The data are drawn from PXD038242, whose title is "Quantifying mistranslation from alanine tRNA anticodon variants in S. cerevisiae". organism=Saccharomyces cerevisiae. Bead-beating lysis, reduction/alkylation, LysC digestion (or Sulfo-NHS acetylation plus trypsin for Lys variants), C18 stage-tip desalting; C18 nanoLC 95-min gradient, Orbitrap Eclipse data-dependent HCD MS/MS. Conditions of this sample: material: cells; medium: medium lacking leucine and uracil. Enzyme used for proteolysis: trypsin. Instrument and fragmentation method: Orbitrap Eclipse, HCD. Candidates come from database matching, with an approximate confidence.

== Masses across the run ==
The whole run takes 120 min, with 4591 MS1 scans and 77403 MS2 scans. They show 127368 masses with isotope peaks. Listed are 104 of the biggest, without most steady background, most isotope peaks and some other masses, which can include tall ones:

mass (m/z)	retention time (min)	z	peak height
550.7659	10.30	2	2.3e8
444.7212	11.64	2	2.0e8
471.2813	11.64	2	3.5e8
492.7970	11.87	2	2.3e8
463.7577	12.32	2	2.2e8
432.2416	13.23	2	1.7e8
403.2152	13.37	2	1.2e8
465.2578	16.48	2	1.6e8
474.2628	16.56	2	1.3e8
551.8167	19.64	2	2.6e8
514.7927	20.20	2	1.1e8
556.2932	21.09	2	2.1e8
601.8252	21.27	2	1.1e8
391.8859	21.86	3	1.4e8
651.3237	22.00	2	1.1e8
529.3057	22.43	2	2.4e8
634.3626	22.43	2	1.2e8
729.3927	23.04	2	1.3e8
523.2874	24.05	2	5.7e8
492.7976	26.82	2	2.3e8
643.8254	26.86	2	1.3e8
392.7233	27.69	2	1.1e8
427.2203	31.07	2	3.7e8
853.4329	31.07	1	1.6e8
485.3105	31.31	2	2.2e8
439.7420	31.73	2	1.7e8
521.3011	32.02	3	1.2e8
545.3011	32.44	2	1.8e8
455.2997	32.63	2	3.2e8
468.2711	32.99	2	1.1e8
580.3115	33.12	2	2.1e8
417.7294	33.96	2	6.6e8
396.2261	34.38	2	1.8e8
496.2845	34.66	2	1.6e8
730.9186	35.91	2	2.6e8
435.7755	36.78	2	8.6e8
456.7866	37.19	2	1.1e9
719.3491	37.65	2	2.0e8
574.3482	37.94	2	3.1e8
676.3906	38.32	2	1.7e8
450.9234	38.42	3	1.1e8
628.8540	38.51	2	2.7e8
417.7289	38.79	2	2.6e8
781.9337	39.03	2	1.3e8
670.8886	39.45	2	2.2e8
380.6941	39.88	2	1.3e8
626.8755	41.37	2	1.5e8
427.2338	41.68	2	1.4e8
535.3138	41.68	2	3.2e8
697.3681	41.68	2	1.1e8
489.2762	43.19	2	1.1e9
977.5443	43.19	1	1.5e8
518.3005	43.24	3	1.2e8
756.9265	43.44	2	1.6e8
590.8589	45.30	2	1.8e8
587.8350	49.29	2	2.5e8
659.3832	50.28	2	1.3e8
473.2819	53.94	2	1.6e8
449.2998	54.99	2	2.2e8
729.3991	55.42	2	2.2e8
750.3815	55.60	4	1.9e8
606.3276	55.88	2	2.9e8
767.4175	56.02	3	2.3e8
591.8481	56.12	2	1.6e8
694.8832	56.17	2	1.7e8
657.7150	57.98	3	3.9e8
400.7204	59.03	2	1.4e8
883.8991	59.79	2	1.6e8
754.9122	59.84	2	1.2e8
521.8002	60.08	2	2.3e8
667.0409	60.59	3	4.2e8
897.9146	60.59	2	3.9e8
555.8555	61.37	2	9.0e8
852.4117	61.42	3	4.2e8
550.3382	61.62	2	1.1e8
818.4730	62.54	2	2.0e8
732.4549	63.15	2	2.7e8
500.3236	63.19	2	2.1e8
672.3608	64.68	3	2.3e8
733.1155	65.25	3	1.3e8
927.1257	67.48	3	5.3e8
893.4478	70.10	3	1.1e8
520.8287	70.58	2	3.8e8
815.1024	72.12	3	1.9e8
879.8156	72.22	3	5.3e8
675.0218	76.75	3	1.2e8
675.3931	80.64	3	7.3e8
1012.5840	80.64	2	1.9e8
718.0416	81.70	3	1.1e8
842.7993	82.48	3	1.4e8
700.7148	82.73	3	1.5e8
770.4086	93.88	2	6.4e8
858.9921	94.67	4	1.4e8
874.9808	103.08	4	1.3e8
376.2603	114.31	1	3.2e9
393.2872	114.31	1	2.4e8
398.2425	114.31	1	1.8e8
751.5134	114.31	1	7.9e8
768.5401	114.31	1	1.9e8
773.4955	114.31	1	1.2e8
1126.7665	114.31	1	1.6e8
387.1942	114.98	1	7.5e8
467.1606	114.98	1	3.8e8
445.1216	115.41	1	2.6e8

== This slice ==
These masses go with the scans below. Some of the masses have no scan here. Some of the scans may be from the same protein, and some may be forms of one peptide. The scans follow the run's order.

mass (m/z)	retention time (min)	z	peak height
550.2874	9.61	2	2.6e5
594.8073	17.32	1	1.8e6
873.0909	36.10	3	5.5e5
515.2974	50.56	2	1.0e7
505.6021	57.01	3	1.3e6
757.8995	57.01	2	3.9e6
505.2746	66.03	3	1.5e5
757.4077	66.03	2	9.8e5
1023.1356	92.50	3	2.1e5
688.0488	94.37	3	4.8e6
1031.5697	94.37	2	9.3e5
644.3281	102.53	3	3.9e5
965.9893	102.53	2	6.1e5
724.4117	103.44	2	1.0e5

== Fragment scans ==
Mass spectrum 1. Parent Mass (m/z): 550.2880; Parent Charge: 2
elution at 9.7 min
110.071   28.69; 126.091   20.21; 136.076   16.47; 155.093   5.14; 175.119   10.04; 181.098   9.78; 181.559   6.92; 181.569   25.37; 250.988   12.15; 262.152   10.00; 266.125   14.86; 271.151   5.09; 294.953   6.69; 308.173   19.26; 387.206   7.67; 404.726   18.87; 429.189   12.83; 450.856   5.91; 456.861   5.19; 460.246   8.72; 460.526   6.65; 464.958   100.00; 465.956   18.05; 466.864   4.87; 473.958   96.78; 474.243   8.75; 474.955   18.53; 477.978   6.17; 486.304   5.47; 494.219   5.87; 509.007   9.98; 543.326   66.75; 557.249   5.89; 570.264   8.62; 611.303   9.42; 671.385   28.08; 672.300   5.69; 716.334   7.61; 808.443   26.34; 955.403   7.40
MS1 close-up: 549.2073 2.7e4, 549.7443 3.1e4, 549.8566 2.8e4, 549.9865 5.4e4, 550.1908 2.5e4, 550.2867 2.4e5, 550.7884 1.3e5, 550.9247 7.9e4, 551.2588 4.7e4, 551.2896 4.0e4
Assigned peaks: 110.071 imm(H), 126.091 imm(K(ac)-NH3), 136.076 imm(Y), 175.119 y1, 404.726 y6++, 429.189 b3, 460.246 y7-NH3++, 543.326 y4, 557.249 b4, 671.385 y5, 808.443 y6
What it could be:
1) YQHQPK[+42.0106]TR, 75%
Protein: Protein NSG1 (NSG1, P38837), if the peptide is right

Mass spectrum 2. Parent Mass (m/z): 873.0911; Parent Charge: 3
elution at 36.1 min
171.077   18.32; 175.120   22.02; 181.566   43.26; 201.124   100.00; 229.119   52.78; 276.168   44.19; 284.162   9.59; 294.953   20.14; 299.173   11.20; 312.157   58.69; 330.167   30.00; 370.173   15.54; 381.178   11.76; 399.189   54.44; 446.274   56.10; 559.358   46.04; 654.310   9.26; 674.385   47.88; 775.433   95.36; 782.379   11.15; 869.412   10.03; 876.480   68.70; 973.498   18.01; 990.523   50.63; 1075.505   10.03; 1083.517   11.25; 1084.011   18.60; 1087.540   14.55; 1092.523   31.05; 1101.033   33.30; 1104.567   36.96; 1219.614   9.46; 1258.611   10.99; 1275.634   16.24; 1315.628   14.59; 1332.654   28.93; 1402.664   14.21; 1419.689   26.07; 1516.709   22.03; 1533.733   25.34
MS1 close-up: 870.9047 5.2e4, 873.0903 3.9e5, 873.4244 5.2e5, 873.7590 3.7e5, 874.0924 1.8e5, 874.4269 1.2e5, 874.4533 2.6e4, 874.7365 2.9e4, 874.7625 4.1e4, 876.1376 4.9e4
Assigned peaks: 175.120 y1, 201.124 a2, 229.119 b2, 276.168 y2, 299.173 internal-GAK[+42.0106], 312.157 b3-H2O, 330.167 b3, 370.173 internal-PSAN, 399.189 b4-H2O, 446.274 y3, 559.358 y4, 654.310 b7-H2O, 674.385 y5, 775.433 y6, 876.480 y7, 973.498 y8-NH3, 990.523 y8, 1087.540 y9-NH3, 1092.523 y21-NH3++, 1101.033 y21++, 1104.567 y9, 1258.611 y11-NH3, 1275.634 y11, 1315.628 y12-NH3, 1332.654 y12, 1402.664 y13-NH3, 1419.689 y13, 1516.709 y14-NH3, 1533.733 y14
What it could be:
1) DLTSPSANGAK[+42.0106]NSGGNNNTTDLK[+42.0106]TR, 90%
Protein: Glucose-signaling factor 2 (GSF2, Q04697)

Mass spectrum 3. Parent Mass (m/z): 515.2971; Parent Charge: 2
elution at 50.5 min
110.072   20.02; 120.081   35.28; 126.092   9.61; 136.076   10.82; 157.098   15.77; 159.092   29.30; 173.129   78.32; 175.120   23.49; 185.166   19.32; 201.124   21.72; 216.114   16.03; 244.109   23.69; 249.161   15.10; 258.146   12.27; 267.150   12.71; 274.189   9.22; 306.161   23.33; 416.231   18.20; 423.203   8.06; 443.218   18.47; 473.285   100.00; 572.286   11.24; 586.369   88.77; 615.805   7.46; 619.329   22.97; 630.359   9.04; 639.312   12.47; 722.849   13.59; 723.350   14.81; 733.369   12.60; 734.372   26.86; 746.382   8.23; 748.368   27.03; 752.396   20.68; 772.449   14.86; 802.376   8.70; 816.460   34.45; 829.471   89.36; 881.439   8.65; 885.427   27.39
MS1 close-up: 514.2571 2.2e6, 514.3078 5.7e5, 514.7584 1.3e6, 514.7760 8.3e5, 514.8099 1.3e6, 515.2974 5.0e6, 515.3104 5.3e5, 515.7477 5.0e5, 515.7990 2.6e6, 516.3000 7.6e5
Assigned peaks: 126.092 imm(K(ac)-NH3), 159.092 imm(W), 173.129 a2, 175.120 y1, 201.124 b2, 216.114 internal-GW-CO, 244.109 internal-GW, 258.146 b3, 473.285 y4, 586.369 y5, 772.449 y6, 829.471 y7
What it could be:
1) SLGWIGAK[+42.0106]R, 99%
Protein: Glucose-signaling factor 2 (GSF2, Q04697)

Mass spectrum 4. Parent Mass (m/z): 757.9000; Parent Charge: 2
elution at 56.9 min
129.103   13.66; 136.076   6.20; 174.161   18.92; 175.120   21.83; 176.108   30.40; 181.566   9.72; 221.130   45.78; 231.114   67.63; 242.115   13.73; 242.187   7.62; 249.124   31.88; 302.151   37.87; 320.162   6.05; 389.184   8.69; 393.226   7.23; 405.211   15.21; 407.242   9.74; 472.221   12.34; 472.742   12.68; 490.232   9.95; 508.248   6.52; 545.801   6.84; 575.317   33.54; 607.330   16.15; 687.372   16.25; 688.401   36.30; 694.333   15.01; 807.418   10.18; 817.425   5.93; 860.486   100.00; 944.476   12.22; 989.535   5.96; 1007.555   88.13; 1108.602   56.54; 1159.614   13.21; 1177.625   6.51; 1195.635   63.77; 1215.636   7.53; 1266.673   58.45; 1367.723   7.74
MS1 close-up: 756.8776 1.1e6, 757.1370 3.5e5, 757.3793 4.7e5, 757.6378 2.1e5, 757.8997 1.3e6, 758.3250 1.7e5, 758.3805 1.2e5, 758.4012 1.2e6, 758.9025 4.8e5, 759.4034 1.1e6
Assigned peaks: 175.120 y1, 221.130 a2, 231.114 b2-H2O, 249.124 b2, 302.151 b3-H2O, 320.162 b3, 389.184 b4-H2O, 405.211 y3, 490.232 b5-H2O, 545.801 y9-H2O++, 575.317 y4, 688.401 y5, 860.486 y7, 1007.555 y8, 1108.602 y9, 1177.625 y10-H2O, 1195.635 y10, 1266.673 y11, 1367.723 y12
What it could be:
1) FTASTFTAIK[+42.0106]TER, 99%
Protein: Glucose-signaling factor 2 (GSF2, Q04697)

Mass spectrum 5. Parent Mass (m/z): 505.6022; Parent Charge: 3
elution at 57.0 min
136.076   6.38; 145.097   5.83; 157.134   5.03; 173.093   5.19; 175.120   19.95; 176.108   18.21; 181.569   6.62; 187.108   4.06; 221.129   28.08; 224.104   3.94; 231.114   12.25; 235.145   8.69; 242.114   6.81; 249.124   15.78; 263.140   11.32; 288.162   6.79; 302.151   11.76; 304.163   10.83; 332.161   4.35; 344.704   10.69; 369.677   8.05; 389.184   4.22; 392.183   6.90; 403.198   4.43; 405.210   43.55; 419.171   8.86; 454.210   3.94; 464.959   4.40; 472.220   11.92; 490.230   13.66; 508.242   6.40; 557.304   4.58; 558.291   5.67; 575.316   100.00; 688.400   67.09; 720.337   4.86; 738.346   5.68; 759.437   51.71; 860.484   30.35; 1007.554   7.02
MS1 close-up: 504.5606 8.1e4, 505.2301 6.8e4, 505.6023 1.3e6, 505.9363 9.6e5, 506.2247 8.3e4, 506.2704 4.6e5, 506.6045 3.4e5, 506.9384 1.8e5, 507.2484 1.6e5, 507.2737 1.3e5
The same neutral mass as scan 4, at another charge and at about the same time. Shared peaks include that scan's b2, y1, y3, y4, y5, y7 and y8.
Assigned peaks: 145.097 internal-TA-CO, 173.093 internal-TA, 175.120 y1, 221.129 a2, 231.114 b2-H2O, 249.124 b2, 288.162 y4++, 302.151 b3-H2O, 304.163 y2, 344.704 y5++, 389.184 b4-H2O, 405.210 y3, 490.230 b5-H2O, 508.242 b5, 557.304 y4-H2O, 558.291 y4-NH3, 575.316 y4, 688.400 y5, 738.346 b7-H2O, 759.437 y6, 860.484 y7, 1007.554 y8
What it could be:
1) FTASTFTAIK[+42.0106]TER, 99%
Protein: Glucose-signaling factor 2 (GSF2, Q04697)

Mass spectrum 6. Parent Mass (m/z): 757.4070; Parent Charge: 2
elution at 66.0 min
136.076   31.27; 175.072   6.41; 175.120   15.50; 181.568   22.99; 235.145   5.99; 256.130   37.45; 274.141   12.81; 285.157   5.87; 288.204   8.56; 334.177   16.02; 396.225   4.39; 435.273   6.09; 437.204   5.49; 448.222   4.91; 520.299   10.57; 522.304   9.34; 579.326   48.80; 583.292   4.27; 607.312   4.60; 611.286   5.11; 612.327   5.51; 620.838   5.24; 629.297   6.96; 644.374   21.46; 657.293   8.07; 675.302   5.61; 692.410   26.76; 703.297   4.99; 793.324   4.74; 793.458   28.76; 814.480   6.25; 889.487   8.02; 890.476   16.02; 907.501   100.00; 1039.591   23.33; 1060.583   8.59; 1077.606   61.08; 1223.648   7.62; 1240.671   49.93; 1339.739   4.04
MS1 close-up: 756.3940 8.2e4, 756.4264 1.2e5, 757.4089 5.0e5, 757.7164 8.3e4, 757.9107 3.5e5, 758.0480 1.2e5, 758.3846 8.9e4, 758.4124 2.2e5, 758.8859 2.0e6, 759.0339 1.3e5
Assigned peaks: 136.076 imm(Y), 175.072 b2, 175.120 y1, 256.130 b3-H2O, 274.141 b3, 285.157 internal-K[+42.0106]N, 288.204 y2, 334.177 internal-YK[+42.0106], 435.273 y3, 437.204 b4, 448.222 internal-YK[+42.0106]N, 522.304 y4, 579.326 y5, 607.312 b5, 612.327 y10-NH3++, 620.838 y10++, 692.410 y6, 793.458 y7, 889.487 y8-H2O, 890.476 y8-NH3, 907.501 y8, 1060.583 y9-NH3, 1077.606 y9, 1223.648 y10-NH3, 1240.671 y10, 1339.739 y11
What it could be:
1) SSVYK[+42.0106]NTLGSFIR, 99%
Protein: Protein NSG1 (NSG1, P38837)

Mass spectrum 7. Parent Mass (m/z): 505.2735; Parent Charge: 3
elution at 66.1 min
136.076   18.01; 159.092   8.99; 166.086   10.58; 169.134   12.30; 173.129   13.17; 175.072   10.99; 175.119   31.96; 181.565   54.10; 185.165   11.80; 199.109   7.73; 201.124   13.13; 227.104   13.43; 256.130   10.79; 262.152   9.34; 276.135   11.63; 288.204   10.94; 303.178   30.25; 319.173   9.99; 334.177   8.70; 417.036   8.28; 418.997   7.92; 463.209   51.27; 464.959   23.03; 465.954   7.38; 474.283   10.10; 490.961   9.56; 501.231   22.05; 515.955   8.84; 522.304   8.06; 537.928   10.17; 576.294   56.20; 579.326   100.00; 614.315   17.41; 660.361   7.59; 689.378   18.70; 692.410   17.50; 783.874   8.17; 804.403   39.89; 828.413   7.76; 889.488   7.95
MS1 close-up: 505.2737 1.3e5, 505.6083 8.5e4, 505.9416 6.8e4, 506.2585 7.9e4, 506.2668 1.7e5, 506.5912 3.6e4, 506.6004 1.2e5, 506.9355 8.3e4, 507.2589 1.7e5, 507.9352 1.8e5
Same neutral mass as scan 6, in a different charge state and at about the same time. Shared peaks include scan 6's b2, y1, y2, y4, y5 and y6.
Assigned peaks: 136.076 imm(Y), 175.072 b2, 175.119 y1, 256.130 b3-H2O, 288.204 y2, 522.304 y4, 579.326 y5, 692.410 y6, 889.488 y8-H2O
What it could be:
1) SSVYK[+42.0106]NTLGSFIR, 99%
Protein: Protein NSG1 (NSG1, P38837)

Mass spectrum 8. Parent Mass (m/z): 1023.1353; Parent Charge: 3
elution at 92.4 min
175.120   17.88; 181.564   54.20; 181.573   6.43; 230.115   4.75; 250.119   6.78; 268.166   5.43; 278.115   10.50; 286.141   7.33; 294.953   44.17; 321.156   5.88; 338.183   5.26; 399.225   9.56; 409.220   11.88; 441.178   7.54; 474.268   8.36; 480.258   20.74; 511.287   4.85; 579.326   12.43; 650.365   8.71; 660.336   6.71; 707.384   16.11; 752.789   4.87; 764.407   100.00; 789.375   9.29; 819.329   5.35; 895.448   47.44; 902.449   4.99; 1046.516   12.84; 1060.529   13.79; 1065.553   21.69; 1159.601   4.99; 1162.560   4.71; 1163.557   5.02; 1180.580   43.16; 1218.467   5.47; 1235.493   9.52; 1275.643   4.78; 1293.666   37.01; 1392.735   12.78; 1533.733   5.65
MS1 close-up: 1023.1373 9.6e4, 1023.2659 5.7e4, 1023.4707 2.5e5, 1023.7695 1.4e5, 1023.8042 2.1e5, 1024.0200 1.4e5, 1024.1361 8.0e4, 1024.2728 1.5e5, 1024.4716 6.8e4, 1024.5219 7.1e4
Assigned peaks: 175.120 y1, 230.115 internal-QT, 250.119 internal-NY-CO, 278.115 internal-NY, 286.141 internal-DK[+42.0106], 321.156 y2-NH3, 338.183 y2, 399.225 internal-IDK[+42.0106], 409.220 y3, 441.178 internal-NYY, 480.258 y4, 579.326 y5, 650.365 y6, 707.384 y7, 764.407 y8, 895.448 y9, 1065.553 y10, 1162.560 y11-H2O, 1163.557 y11-NH3, 1180.580 y11, 1218.467 b10-NH3, 1235.493 b10, 1293.666 y12, 1392.735 y13
What it could be:
1) ATYDDYQTNYYNYVIDK[+42.0106]MGGAVAAYR, 99%
Protein: Glucose-signaling factor 2 (GSF2, Q04697)

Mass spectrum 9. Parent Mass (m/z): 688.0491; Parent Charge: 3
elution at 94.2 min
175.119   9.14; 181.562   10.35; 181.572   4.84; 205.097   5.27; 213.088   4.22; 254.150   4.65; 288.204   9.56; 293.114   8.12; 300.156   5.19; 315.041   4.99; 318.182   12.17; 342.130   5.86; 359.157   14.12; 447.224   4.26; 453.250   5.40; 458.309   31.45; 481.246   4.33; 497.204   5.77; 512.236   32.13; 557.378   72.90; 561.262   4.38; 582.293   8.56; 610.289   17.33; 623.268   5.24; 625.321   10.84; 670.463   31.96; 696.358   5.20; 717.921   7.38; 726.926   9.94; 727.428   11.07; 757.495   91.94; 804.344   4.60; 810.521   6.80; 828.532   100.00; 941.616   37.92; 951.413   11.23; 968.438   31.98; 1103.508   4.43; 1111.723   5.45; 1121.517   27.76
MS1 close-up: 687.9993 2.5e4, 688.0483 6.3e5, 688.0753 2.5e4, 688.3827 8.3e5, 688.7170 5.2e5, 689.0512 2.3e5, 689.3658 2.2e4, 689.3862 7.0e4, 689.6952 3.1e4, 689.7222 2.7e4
Assigned peaks: 175.119 y1, 205.097 b2, 213.088 internal-PD, 288.204 y2, 293.114 internal-YE, 300.156 internal-EK[+42.0106], 318.182 b3, 342.130 internal-EPD, 453.250 a4, 458.309 y3, 481.246 b4, 512.236 internal-PDEK[+42.0106], 557.378 y4, 561.262 b9++, 582.293 a5, 610.289 b5, 625.321 internal-PDEK[+42.0106]L, 670.463 y5, 696.358 internal-PDEK[+42.0106]LA, 717.921 y12-H2O++, 726.926 y12++, 727.428 y12++ M+1, 757.495 y6, 810.521 y7-H2O, 828.532 y7, 941.616 y8, 951.413 b8, 1103.508 b9-H2O, 1111.723 y9, 1121.517 b9
What it could be:
1) FGIYEPDEK[+42.0106]LASLVK[+42.0106]LR, 90%
Protein: Glucose-signaling factor 2 (GSF2, Q04697)

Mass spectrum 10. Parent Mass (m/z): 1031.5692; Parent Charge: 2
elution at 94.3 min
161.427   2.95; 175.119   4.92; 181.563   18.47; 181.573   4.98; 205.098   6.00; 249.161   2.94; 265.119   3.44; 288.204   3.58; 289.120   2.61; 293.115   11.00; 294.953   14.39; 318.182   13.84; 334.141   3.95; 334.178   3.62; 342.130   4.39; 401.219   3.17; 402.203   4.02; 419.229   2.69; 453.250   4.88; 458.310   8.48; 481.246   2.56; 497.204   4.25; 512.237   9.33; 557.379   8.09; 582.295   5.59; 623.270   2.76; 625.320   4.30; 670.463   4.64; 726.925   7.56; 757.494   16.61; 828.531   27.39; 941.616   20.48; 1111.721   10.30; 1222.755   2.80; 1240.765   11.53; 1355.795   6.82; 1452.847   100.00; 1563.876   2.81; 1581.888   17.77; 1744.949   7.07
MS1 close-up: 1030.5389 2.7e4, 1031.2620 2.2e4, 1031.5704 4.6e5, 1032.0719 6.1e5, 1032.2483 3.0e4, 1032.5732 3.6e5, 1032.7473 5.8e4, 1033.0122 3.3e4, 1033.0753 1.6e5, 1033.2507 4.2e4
The same neutral mass as scan 9, at another charge and at about the same time. Shared peaks include that scan's y3, y4, y5, y6, y7, y8, y9 and y12++.
Assigned peaks: 175.119 y1, 205.098 b2, 265.119 internal-YE-CO, 288.204 y2, 293.115 internal-YE, 318.182 b3, 334.178 internal-GIY, 342.130 internal-EPD, 453.250 a4, 458.310 y3, 481.246 b4, 512.237 internal-PDEK[+42.0106], 557.379 y4, 625.320 internal-PDEK[+42.0106]L, 670.463 y5, 726.925 y12++, 757.494 y6, 828.531 y7, 941.616 y8, 1111.721 y9, 1222.755 y10-H2O, 1240.765 y10, 1355.795 y11, 1452.847 y12, 1563.876 y13-H2O, 1581.888 y13, 1744.949 y14
What it could be:
1) FGIYEPDEK[+42.0106]LASLVK[+42.0106]LR, 90%
Protein: Glucose-signaling factor 2 (GSF2, Q04697)

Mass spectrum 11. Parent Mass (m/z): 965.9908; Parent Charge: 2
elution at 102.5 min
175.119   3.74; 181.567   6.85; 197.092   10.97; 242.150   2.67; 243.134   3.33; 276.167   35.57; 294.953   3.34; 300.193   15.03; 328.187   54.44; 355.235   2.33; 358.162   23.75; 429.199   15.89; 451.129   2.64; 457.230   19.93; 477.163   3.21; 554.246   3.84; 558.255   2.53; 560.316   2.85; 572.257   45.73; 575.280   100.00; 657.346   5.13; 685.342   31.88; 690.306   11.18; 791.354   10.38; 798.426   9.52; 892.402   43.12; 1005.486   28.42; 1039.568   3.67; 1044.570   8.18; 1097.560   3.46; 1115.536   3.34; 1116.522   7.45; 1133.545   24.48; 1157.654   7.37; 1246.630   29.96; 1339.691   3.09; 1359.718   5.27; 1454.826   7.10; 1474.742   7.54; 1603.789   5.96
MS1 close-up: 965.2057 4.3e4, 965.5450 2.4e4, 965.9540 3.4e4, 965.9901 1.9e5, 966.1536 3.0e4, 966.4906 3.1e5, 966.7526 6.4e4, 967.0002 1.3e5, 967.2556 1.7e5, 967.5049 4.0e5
Assigned peaks: 175.119 y1, 197.092 b2-H2O, 242.150 internal-LQ, 243.134 internal-IE, 276.167 y2, 300.193 a3, 328.187 b3, 355.235 internal-ILQ, 358.162 internal-IED, 429.199 internal-AIED, 457.230 b4, 554.246 b5-H2O, 558.255 y5-NH3, 572.257 b5, 575.280 y5, 657.346 a6, 685.342 b6, 690.306 y6, 791.354 y7, 798.426 b7, 892.402 y8, 1005.486 y9, 1039.568 b9, 1115.536 y10-H2O, 1116.522 y10-NH3, 1133.545 y10, 1246.630 y11, 1359.718 y12, 1474.742 y13, 1603.789 y14
What it could be:
1) [+42.0106]-TAIEDILQITTDPSDTR, 99%
Protein: E4 ubiquitin-protein ligase UFD2 (UFD2, P54860)

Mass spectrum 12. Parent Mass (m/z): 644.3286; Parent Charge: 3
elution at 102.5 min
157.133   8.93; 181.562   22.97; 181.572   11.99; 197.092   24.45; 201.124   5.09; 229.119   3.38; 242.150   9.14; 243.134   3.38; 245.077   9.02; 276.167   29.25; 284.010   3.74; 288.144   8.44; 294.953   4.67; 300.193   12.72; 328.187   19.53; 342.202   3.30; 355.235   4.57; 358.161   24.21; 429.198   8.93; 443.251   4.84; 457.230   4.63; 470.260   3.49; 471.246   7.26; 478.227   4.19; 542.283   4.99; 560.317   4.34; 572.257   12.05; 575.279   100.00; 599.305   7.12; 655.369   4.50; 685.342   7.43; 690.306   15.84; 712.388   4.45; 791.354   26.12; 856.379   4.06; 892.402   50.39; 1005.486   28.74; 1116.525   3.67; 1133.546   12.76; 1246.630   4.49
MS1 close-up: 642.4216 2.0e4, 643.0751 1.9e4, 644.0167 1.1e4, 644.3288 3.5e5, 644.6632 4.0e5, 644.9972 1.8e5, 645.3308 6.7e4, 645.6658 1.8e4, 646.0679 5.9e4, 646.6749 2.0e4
The same neutral mass as scan 11, in a different charge state and at about the same time. The peaks in common include that scan's y2, y5, y6, y7, y8, y9, y10 and y11.
Assigned peaks: 197.092 b2-H2O, 201.124 internal-DI-CO, 229.119 internal-DI, 242.150 internal-LQ, 243.134 internal-IE, 245.077 internal-ED, 276.167 y2, 288.144 y5++, 300.193 a3, 328.187 b3, 342.202 internal-DIL, 355.235 internal-ILQ, 358.161 internal-IED, 429.198 internal-AIED, 457.230 b4, 470.260 internal-DILQ, 471.246 internal-IEDI, 478.227 y4, 572.257 b5, 575.279 y5, 685.342 b6, 690.306 y6, 791.354 y7, 892.402 y8, 1005.486 y9, 1116.525 y10-NH3, 1133.546 y10, 1246.630 y11
What it could be:
1) [+42.0106]-TAIEDILQITTDPSDTR, 99%
Protein: E4 ubiquitin-protein ligase UFD2 (UFD2, P54860)

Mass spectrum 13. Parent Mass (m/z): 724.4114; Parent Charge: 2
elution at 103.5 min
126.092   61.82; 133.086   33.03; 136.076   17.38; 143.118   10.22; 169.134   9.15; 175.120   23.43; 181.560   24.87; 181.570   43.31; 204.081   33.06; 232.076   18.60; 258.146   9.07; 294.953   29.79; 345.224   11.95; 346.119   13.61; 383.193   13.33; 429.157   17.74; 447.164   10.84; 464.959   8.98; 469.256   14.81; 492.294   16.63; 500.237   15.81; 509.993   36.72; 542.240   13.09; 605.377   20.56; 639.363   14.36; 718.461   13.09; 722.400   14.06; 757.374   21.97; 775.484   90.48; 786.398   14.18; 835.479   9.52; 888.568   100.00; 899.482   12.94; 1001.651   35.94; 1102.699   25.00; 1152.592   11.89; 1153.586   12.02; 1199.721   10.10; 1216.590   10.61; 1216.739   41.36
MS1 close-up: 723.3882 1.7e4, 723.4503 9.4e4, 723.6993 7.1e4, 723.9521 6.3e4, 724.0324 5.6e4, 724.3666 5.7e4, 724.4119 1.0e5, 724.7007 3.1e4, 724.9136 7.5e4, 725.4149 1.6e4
Assigned peaks: 175.120 y1, 204.081 a2, 232.076 b2, 345.224 y3, 346.119 b3, 429.157 b4-H2O, 447.164 b4, 492.294 y4, 542.240 b5-H2O, 605.377 y5, 718.461 y6, 775.484 y7, 888.568 y8, 1001.651 y9, 1102.699 y10, 1199.721 y11-NH3, 1216.739 y11
What it could be:
1) C[+57.0215]ANTLLGLIFGIR, 99%
Protein: Protein NSG1 (NSG1, P38837)

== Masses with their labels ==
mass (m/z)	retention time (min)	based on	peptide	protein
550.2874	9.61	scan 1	YQHQPK[+42.0106]TR (uncertain)	NSG1, if the peptide is right
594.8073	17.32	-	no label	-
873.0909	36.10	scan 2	DLTSPSANGAK[+42.0106]NSGGNNNTTDLK[+42.0106]TR	GSF2
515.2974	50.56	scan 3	SLGWIGAK[+42.0106]R	GSF2
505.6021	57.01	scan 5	FTASTFTAIK[+42.0106]TER	GSF2
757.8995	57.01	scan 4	FTASTFTAIK[+42.0106]TER	GSF2
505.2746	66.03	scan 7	SSVYK[+42.0106]NTLGSFIR	NSG1
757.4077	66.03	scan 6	SSVYK[+42.0106]NTLGSFIR	NSG1
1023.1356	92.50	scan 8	ATYDDYQTNYYNYVIDK[+42.0106]MGGAVAAYR	GSF2
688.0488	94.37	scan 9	FGIYEPDEK[+42.0106]LASLVK[+42.0106]LR	GSF2
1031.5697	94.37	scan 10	FGIYEPDEK[+42.0106]LASLVK[+42.0106]LR	GSF2
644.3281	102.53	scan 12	[+42.0106]-TAIEDILQITTDPSDTR	UFD2
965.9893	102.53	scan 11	[+42.0106]-TAIEDILQITTDPSDTR	UFD2
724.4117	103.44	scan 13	C[+57.0215]ANTLLGLIFGIR	NSG1

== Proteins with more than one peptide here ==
- Scans 2, 3, 4, 5, 8, 9 and 10: 5 peptides of Glucose-signaling factor 2 (GSF2, Q04697). These scans cover residues 218-242, 245-279, 307-319 and 359-375 of its 403 residues.
- Scans 6, 7 and 13: 2 peptides of Protein NSG1 (NSG1, P38837). These scans cover residues 187-212 of its 291 residues. Scan 1 may belong here too.